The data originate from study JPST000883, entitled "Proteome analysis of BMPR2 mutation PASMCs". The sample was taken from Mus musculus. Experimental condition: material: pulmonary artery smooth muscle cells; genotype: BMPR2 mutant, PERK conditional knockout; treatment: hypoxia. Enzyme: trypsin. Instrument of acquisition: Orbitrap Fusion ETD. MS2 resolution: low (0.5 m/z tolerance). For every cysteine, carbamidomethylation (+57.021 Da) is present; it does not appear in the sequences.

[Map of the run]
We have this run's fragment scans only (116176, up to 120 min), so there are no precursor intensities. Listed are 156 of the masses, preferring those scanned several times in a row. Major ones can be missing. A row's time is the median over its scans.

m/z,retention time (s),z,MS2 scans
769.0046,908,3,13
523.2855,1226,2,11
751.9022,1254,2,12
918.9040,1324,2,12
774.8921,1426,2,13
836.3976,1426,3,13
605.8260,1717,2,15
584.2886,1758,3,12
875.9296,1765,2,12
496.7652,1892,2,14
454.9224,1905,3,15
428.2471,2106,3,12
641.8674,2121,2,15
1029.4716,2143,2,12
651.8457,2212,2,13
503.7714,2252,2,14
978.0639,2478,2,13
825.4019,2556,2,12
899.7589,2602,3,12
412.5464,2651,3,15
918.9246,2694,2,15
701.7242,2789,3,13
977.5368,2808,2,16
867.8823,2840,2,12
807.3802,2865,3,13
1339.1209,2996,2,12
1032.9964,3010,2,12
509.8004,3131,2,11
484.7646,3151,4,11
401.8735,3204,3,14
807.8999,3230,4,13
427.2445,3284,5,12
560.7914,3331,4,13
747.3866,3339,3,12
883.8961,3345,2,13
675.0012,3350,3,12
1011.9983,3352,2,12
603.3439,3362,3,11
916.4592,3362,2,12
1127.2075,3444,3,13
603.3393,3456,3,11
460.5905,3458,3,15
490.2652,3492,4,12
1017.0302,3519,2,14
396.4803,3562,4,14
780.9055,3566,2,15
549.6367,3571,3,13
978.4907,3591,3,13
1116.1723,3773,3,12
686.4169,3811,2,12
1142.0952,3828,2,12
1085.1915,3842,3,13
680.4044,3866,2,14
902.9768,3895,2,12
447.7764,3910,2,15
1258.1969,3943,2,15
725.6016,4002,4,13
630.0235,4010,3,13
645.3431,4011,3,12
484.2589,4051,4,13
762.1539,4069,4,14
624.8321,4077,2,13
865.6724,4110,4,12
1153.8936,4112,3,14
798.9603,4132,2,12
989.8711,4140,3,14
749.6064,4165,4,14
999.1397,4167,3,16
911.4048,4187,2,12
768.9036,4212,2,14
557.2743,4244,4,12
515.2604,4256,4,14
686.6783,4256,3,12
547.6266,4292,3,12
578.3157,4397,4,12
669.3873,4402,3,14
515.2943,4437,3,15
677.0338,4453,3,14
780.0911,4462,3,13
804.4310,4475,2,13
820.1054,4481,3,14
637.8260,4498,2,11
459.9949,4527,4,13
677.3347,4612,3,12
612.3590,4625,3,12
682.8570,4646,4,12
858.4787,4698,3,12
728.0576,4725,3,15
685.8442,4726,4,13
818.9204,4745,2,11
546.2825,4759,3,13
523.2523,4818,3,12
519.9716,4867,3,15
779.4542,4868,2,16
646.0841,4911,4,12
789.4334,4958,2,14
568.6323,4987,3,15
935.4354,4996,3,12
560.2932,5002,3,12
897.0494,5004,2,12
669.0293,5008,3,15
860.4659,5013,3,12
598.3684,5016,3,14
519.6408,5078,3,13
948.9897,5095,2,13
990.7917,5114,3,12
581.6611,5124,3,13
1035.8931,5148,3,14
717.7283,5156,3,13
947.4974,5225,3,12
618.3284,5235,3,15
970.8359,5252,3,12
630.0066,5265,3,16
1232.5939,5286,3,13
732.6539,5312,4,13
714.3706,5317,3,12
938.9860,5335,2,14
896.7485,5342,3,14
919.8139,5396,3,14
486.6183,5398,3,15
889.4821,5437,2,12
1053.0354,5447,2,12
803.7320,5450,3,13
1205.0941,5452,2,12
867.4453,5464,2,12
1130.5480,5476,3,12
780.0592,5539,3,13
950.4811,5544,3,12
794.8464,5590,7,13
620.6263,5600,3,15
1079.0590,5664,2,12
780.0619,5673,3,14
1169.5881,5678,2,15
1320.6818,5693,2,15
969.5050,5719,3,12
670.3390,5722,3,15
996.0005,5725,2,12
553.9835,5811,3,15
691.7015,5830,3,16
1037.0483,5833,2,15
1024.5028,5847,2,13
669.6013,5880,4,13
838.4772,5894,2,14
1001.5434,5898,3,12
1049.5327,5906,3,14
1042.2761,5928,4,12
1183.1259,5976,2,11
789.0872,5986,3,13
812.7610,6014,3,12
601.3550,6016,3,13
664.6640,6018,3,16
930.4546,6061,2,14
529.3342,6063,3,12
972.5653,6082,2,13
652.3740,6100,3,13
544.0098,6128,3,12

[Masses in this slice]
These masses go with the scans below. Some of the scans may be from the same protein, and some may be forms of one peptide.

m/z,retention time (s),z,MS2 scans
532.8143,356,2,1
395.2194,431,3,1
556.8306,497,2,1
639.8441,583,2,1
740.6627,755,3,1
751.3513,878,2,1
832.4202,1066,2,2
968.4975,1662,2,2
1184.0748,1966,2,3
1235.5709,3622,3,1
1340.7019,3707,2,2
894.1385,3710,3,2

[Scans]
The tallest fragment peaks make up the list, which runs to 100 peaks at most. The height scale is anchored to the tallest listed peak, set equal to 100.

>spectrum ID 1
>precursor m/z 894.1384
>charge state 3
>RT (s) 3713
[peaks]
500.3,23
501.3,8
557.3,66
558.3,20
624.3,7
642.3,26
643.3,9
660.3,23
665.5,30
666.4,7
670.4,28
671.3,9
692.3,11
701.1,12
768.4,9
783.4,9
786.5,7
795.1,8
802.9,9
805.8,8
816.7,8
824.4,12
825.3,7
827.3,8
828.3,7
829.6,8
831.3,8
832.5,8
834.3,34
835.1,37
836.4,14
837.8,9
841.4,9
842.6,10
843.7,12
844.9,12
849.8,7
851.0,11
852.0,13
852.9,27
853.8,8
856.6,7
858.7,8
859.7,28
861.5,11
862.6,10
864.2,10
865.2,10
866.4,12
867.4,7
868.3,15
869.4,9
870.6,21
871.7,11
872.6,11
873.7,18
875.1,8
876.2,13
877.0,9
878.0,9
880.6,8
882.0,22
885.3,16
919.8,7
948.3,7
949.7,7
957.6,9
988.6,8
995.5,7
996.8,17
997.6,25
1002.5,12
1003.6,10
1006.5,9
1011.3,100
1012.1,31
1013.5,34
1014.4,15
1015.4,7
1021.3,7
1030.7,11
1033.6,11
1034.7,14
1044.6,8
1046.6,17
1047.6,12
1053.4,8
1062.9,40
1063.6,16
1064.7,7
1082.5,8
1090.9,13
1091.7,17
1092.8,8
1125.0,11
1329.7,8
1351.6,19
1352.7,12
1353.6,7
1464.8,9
Peptide call: TLSSEAAPQQPGLAPQAYSLIGPEVR
P(correct): 99%
Peak annotations: 500.3 y4, 557.3 y5, 670.4 y6, 783.4 y7, 870.6 y8, 1033.6 y9, 1329.7 y12, 665.5 y12++, 701.1 y13++, 834.3 y16++, 1011.3 y19++, 1046.6 y20++, 660.3 b7, 1013.5 b10, 1351.6 b14, 824.4 b17++, 949.7 b19++, 1006.5 b20++, 1062.9 b21++, 642.3 b7-H2O, 995.5 b10-H2O, 501.3 y4 isotope, 558.3 y5 isotope, 643.3 b7-H2O isotope, 671.3 y6 isotope, 871.7 y8 isotope, 1014.4 b10 isotope, 1352.7 b14 isotope

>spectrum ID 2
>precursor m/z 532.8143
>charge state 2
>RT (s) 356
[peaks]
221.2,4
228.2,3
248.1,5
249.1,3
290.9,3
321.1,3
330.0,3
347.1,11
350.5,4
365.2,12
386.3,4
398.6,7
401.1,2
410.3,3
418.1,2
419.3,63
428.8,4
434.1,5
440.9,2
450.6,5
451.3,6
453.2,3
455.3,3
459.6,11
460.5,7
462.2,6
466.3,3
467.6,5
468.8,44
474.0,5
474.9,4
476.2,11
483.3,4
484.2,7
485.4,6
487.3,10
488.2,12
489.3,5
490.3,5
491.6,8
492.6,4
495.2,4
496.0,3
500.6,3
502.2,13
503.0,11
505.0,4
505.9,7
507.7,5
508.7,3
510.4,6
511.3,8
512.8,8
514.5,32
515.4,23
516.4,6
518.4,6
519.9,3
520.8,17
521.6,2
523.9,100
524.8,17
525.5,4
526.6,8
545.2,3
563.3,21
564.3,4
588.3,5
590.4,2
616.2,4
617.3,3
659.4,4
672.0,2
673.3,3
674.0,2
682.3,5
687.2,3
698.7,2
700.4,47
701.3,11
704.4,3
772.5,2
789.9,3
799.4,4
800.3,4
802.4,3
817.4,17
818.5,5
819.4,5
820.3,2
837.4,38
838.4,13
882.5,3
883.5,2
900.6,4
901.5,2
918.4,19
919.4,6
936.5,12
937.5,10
Peptide call: KVHHTTLTK
P(correct): 99%
Peak annotations: 248.1 y2, 462.2 y4, 563.3 y5, 700.4 y6, 837.4 y7, 419.3 y7++, 936.5 y8, 468.8 y8++, 228.2 b2, 365.2 b3, 502.2 b4, 817.4 b7, 918.4 b8, 682.3 y6-H2O, 347.1 b3-H2O, 484.2 b4-H2O, 799.4 b7-H2O, 459.6 b8++ or y8-H2O++, 523.9 precursor-H2O++, 564.3 y5 isotope, 701.3 y6 isotope, 818.5 b7 isotope, 838.4 y7 isotope

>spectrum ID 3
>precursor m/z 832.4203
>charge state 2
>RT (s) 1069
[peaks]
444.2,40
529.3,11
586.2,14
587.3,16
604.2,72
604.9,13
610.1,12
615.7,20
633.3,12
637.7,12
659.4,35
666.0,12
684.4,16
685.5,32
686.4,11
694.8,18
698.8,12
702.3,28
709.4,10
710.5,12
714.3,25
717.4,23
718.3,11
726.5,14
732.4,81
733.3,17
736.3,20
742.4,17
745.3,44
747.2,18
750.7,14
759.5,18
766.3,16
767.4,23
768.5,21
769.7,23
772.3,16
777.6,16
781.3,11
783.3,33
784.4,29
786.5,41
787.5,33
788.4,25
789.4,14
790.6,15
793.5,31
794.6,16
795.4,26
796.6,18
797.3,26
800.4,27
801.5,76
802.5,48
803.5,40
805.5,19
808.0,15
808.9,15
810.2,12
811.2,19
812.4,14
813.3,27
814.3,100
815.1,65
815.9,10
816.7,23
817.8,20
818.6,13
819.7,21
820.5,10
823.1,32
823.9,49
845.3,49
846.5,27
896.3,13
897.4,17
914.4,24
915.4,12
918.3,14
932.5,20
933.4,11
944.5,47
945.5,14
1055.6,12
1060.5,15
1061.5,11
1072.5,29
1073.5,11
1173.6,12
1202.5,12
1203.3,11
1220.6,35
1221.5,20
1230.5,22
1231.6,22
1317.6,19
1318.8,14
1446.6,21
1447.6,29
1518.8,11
Peptide call: SSTASGTQVLKCPEAK
P(correct): 99%
Peak annotations: 444.2 y4, 604.2 y5, 732.4 y6, 845.3 y7, 944.5 y8, 1072.5 y9, 1173.6 y10, 1230.5 y11, 615.7 y11++, 1317.6 y12, 694.8 y13++, 745.3 y14++, 932.5 b10, 1060.5 b11, 1220.6 b12, 1446.6 b14, 586.2 y5-H2O, 714.3 y6-H2O, 702.3 b8-H2O, 914.4 b10-H2O, 1202.5 b12-H2O, 659.4 y12++ or b13++, 823.1 precursor-H2O++, 733.3 y6 isotope, 846.5 y7 isotope, 933.4 b10 isotope, 945.5 y8 isotope, 1061.5 b11 isotope, 1073.5 y9 isotope, 1221.5 b12 isotope, 1318.8 y12 isotope

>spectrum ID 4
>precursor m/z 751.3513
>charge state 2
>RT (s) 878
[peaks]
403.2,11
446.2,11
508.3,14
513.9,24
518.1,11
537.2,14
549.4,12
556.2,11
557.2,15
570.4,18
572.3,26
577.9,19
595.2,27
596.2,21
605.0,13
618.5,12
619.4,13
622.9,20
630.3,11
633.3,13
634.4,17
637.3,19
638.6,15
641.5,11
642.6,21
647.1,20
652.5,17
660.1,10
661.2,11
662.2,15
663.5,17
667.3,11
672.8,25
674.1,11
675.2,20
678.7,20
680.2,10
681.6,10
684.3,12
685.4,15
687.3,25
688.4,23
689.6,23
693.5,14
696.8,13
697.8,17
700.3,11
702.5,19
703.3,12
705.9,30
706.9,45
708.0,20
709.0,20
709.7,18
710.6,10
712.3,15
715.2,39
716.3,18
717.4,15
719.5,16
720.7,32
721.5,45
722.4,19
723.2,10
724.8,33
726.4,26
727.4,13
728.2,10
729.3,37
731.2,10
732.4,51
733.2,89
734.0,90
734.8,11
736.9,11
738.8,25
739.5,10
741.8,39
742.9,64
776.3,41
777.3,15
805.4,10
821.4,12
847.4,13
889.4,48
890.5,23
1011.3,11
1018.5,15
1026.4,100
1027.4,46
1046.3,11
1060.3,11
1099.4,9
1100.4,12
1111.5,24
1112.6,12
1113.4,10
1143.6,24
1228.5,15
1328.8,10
Peptide call: SMEKHIEEDEVR
P(correct): 99%
Peak annotations: 403.2 y3, 518.1 y4, 647.1 y5, 776.3 y6, 889.4 y7, 1026.4 y8, 513.9 y8++, 726.4 b6, 1099.4 b9, 1228.5 b10, 595.2 b5-H2O, 727.4 b6 isotope, 777.3 y6 isotope, 890.5 y7 isotope, 1027.4 y8 isotope

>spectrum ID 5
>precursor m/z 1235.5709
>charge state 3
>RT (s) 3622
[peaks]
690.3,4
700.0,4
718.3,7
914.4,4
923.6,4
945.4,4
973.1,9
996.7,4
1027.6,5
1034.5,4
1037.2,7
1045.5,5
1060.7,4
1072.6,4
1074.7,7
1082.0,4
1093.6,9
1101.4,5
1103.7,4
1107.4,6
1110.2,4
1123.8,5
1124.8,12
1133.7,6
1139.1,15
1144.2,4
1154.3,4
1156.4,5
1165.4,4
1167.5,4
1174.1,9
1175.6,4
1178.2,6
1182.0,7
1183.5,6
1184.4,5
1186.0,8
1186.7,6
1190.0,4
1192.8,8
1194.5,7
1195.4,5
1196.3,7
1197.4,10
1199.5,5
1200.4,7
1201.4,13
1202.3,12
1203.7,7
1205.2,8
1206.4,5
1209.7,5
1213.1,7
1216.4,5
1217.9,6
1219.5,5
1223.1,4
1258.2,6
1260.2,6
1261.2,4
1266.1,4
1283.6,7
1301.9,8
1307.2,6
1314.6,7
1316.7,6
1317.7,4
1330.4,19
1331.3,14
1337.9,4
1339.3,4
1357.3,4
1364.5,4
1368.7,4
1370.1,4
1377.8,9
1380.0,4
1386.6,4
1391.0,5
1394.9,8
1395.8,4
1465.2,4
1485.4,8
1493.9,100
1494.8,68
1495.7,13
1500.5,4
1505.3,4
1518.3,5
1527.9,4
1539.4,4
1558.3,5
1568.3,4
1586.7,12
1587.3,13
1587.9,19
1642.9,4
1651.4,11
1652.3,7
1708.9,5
Peptide call: CELEGEPTEGSDLTLQCESASGTKPIVYYWQR selected as M+1
P(correct): 99%
Peak annotations: 914.4 y6, 1124.8 y8, 973.1 y16++, 1093.6 y18++, 1330.4 y23++, 1394.9 y24++, 1493.9 y26++, 1586.7 y28++, 1651.4 y29++, 718.3 b6, 1045.5 b9

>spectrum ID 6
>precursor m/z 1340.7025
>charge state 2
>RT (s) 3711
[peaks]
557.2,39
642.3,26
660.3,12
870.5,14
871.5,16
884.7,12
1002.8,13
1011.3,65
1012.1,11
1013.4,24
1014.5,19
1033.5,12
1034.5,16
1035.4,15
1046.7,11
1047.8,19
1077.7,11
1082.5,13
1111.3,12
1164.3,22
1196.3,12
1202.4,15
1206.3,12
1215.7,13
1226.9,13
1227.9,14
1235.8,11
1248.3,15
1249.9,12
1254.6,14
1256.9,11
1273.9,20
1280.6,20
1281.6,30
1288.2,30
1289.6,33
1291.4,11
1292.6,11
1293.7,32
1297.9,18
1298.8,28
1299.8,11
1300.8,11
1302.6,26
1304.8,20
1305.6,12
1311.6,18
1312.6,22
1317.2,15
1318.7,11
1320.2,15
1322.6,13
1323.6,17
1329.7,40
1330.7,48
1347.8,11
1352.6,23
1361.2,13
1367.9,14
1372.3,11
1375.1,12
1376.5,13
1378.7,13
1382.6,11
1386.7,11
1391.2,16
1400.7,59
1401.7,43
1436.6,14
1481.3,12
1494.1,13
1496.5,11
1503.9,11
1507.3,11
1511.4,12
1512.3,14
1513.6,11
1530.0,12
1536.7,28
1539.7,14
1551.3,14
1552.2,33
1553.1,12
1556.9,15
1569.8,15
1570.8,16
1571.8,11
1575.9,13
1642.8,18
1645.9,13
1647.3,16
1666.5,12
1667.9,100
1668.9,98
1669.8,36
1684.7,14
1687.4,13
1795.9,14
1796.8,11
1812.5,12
Same neutral mass as scan 1, at another charge and at about the same time. The peaks in common include that scan's b7, b10, y5, y8, y9, y12, y19++ and y20++.
Peptide call: TLSSEAAPQQPGLAPQAYSLIGPEVR
P(correct): 90%
Peak annotations: 557.2 y5, 870.5 y8, 1033.5 y9, 1329.7 y12, 1400.7 y13, 1570.8 y15, 1667.9 y16, 1795.9 y17, 1011.3 y19++, 1046.7 y20++, 660.3 b7, 1013.4 b10, 1280.6 b13, 1311.6 y12-H2O, 1312.6 y12-NH3, 642.3 b7-H2O, 1082.5 a11, 1014.5 b10 isotope, 1401.7 y13 isotope, 1571.8 y15 isotope, 1668.9 y16 isotope, 1796.8 y17 isotope

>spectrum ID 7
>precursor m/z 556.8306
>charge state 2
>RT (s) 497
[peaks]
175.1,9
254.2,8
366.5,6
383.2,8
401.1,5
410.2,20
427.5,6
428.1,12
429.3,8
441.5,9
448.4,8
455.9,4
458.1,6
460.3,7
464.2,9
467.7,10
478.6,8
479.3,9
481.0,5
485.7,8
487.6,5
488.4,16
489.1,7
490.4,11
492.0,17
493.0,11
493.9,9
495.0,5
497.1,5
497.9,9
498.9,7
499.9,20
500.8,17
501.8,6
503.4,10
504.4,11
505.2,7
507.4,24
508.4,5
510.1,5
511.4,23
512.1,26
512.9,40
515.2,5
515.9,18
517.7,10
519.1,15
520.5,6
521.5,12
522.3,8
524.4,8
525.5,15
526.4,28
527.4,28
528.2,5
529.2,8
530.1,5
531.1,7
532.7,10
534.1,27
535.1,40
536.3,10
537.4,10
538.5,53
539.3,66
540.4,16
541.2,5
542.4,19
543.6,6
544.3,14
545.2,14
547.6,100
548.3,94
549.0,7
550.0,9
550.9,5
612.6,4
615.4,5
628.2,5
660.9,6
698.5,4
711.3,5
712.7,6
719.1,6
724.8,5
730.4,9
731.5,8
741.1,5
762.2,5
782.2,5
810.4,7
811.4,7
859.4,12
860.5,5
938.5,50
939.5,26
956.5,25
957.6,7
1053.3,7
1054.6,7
Peptide call: RPETAAALKR
P(correct): 60%
Peak annotations: 175.1 y1, 730.4 y7, 859.4 y8, 956.5 y9, 254.2 b2, 383.2 b3, 810.4 b8, 938.5 b9, 547.6 precursor-H2O++, 860.5 y8 isotope, 939.5 b9 isotope, 957.6 y9 isotope

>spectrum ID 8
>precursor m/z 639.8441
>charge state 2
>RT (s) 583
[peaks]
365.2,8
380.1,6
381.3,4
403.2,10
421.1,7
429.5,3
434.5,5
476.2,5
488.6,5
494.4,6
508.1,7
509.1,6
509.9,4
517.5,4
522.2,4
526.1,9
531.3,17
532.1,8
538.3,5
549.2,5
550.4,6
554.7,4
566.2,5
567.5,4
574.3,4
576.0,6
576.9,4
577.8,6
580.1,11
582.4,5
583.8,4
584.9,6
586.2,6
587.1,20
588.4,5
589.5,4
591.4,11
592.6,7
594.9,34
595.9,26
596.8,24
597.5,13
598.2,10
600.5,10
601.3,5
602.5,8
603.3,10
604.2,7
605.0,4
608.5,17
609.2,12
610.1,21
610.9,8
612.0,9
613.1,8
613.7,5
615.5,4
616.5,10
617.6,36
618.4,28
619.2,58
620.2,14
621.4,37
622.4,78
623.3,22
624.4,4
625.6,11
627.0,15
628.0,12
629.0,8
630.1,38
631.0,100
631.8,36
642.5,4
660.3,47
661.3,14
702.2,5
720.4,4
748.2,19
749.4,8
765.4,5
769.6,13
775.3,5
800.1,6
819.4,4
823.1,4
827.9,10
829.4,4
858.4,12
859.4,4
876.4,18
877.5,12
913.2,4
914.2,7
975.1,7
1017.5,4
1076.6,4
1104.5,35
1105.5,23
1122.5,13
Peptide call: FVRTDEKVER
P(correct): 99%
Peak annotations: 531.3 y4, 660.3 y5, 775.3 y6, 619.2 b5, 748.2 b6, 1104.5 b9, 476.2 a4, 1076.6 a9, 403.2 y3 or b3, 858.4 b7-H2O or y7-H2O, 876.4 y7 or b7, 631.0 precursor-H2O++, 532.1 y4 isotope, 620.2 b5 isotope, 661.3 y5 isotope, 749.4 b6 isotope, 1105.5 b9 isotope

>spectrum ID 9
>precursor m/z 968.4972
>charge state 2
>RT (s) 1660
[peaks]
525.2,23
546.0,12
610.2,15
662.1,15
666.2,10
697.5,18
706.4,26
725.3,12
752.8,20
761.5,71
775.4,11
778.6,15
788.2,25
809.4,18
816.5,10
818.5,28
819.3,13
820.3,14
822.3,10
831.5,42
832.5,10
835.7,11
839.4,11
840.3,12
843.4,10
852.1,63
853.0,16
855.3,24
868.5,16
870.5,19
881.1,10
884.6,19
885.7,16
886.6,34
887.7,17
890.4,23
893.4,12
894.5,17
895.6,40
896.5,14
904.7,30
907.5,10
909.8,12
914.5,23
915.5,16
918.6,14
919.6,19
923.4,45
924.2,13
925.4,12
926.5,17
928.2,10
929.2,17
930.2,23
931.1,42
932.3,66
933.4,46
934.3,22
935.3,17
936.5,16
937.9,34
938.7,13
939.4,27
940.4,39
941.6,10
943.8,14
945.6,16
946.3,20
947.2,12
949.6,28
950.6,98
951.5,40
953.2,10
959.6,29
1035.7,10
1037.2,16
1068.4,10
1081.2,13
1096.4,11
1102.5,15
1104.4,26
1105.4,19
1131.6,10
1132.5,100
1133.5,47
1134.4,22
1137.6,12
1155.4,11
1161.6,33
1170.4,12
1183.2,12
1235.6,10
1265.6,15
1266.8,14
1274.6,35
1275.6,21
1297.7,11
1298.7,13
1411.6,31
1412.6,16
Peptide call: APMDSHGLRPVLHYQSK
P(correct): 99%
Peak annotations: 525.2 y4, 662.1 y5, 775.4 y6, 1297.7 y11, 761.5 y13++, 809.4 b8, 1161.6 b11, 1274.6 b12, 1411.6 b13, 852.1 b15++, 895.6 b16++, 959.6 precursor-H2O++, 1275.6 b12 isotope, 1412.6 b13 isotope

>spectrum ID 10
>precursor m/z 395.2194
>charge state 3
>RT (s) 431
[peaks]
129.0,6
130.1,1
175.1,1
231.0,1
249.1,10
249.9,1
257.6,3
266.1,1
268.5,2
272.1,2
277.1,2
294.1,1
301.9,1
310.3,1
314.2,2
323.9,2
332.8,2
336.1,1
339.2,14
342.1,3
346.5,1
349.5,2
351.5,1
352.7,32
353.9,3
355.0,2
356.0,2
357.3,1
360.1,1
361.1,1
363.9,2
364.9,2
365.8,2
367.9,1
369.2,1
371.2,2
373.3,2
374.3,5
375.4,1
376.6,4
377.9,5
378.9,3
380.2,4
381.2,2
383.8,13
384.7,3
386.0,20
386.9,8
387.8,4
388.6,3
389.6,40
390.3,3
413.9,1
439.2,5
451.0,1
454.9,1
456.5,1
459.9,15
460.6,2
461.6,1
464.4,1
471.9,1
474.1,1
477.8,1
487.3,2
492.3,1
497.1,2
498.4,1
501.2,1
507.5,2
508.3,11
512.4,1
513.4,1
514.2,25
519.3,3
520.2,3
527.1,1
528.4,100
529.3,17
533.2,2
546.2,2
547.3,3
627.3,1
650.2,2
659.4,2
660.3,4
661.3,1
Peptide call: KHNQRPTFR
P(correct): 80%
Alternatives: KQETKEAPPR 15%
More than one peptide fits the precursor and some of the fragments.
Peak annotations for the first candidate: 520.2 y4, 339.2 y5++, 459.9 y7++, 528.4 y8++, 352.7 y8+++, 380.2 b3, 508.3 b4, 249.1 b2-NH3, 389.6 precursor-H2O+++

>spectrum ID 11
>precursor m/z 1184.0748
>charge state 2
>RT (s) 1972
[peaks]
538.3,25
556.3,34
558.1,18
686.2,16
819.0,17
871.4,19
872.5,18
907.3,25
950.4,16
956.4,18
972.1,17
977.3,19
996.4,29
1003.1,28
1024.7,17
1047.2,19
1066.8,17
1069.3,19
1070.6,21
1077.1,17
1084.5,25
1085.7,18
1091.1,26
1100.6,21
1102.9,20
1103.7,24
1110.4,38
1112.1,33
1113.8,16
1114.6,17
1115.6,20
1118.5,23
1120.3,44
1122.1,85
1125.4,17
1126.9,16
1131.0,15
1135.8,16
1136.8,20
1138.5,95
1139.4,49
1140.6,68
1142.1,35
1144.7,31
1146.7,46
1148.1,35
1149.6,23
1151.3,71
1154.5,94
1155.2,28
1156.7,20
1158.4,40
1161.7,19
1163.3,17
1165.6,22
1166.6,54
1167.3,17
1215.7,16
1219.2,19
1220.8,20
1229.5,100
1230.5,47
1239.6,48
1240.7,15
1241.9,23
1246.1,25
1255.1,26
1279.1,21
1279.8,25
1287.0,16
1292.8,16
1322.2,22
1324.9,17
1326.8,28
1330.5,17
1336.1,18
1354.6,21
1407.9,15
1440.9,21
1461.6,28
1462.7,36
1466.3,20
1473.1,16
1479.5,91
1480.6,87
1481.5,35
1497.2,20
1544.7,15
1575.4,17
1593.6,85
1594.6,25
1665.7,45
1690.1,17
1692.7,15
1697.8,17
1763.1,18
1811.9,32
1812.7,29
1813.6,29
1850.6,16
Peptide call: ITNKVFANPEDCAGFGKGENAK
P(correct): 90%
Peak annotations: 907.3 y9, 1138.5 y11, 1479.5 y14, 1593.6 y15, 1811.9 y17, 1077.1 y20++, 556.3 b5, 1114.6 b10, 1229.5 b11, 1461.6 y14-H2O, 538.3 b5-H2O, 871.4 b8-NH3, 686.2 b6-NH3 or y7-NH3, 1139.4 y11 isotope, 1230.5 b11 isotope, 1480.6 y14 isotope, 1594.6 y15 isotope, 1812.7 y17 isotope

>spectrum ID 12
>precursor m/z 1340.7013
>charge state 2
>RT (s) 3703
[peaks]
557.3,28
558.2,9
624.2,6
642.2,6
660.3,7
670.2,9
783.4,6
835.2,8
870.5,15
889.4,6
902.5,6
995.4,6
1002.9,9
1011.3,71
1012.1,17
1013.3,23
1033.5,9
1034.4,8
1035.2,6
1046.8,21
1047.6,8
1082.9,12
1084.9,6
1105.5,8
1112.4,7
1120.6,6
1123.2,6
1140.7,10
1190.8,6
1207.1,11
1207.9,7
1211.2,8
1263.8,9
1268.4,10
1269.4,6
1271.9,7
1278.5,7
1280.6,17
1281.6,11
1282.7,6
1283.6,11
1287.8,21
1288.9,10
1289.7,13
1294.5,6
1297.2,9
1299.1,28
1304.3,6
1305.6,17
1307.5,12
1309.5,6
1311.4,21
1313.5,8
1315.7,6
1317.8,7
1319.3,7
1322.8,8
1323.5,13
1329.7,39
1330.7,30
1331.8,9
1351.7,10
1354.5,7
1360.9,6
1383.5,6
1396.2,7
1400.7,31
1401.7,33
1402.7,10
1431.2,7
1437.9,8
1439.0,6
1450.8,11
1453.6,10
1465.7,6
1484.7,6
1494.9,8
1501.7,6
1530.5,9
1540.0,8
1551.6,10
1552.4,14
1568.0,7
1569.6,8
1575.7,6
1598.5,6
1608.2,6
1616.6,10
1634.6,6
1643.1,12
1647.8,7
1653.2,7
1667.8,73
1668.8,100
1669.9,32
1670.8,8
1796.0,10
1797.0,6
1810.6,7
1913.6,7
The same precursor as scan 6 and at about the same time. The peaks in common include scan 6's y5, y8, y9, y12, y13, y16, y17 and y19++.
Peptide call: TLSSEAAPQQPGLAPQAYSLIGPEVR
P(correct): 90%
Peak annotations: 557.3 y5, 783.4 y7, 870.5 y8, 1033.5 y9, 1329.7 y12, 1400.7 y13, 1667.8 y16, 1796.0 y17, 1011.3 y19++, 660.3 b7, 1013.3 b10, 1280.6 b13, 1351.7 b14, 1647.8 b17, 642.2 b7-H2O, 995.4 b10-H2O, 558.2 y5 isotope, 1281.6 b13 isotope, 1330.7 y12 isotope, 1401.7 y13 isotope, 1797.0 y17 isotope

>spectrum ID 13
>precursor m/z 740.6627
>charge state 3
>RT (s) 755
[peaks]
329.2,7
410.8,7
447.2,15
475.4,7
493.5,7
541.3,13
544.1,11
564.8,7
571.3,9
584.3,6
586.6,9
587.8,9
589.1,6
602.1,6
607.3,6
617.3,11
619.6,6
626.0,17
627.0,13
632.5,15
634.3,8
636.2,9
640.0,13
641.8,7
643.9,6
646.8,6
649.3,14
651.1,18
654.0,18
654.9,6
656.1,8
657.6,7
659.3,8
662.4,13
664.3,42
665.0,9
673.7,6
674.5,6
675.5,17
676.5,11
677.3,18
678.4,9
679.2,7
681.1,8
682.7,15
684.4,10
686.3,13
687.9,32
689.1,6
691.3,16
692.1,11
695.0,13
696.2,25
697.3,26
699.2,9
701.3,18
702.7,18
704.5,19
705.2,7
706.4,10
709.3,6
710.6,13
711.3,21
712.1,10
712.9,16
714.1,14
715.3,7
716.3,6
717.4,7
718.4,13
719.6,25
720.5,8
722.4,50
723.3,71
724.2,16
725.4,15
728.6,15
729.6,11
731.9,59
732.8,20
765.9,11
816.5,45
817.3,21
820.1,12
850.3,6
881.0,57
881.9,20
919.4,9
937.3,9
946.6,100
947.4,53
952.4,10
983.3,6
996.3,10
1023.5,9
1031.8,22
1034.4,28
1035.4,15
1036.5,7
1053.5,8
Peptide call: GTAVMETEHEEGEGKETTER
P(correct): 99%
Peak annotations: 475.4 y8++, 765.9 y13++, 816.5 y14++, 881.0 y15++, 946.6 y16++, 664.3 y17+++, 1031.8 y18++, 329.2 b4, 589.1 b6, 636.2 b12++, 1023.5 b19++, 617.3 y5-H2O, 701.3 y12++ or b13++

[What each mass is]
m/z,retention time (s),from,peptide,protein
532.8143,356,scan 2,KVHHTTLTK,Clmp
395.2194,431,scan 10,KHNQRPTFR (uncertain),"Flna, if the peptide is right"
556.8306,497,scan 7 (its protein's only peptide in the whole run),RPETAAALKR (uncertain),"Mrps6, if the peptide is right (rests on one peptide)"
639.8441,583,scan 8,FVRTDEKVER,Mgst1
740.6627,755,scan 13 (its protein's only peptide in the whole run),GTAVMETEHEEGEGKETTER,Piezo1 (rests on one peptide)
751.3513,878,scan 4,SMEKHIEEDEVR,Stx3
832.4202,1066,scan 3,SSTASGTQVLKCPEAK,Itga5
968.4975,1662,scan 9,APMDSHGLRPVLHYQSK,Itga5
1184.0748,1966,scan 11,ITNKVFANPEDCAGFGKGENAK,Mgst1
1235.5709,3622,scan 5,CELEGEPTEGSDLTLQCESASGTKPIVYYWQR selected as M+1,Clmp
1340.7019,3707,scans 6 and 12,TLSSEAAPQQPGLAPQAYSLIGPEVR,Clmp
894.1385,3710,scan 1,TLSSEAAPQQPGLAPQAYSLIGPEVR,Clmp

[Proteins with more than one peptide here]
- Scans 1, 2, 5, 6 and 12: 3 peptides of CXADR-like membrane protein (Clmp, Q8R373). These scans cover residues 136-167, 316-341 and 347-355 of its 373 residues.
- Scans 3 and 9: 2 peptides of Integrin alpha-5 (Itga5, P11688). These scans cover residues 619-635 and 904-919 of its 1053 residues.
- Scans 8 and 11: 2 peptides of Microsomal glutathione S-transferase 1 (Mgst1, Q91VS7). These scans cover residues 39-60 and 62-71 of its 155 residues.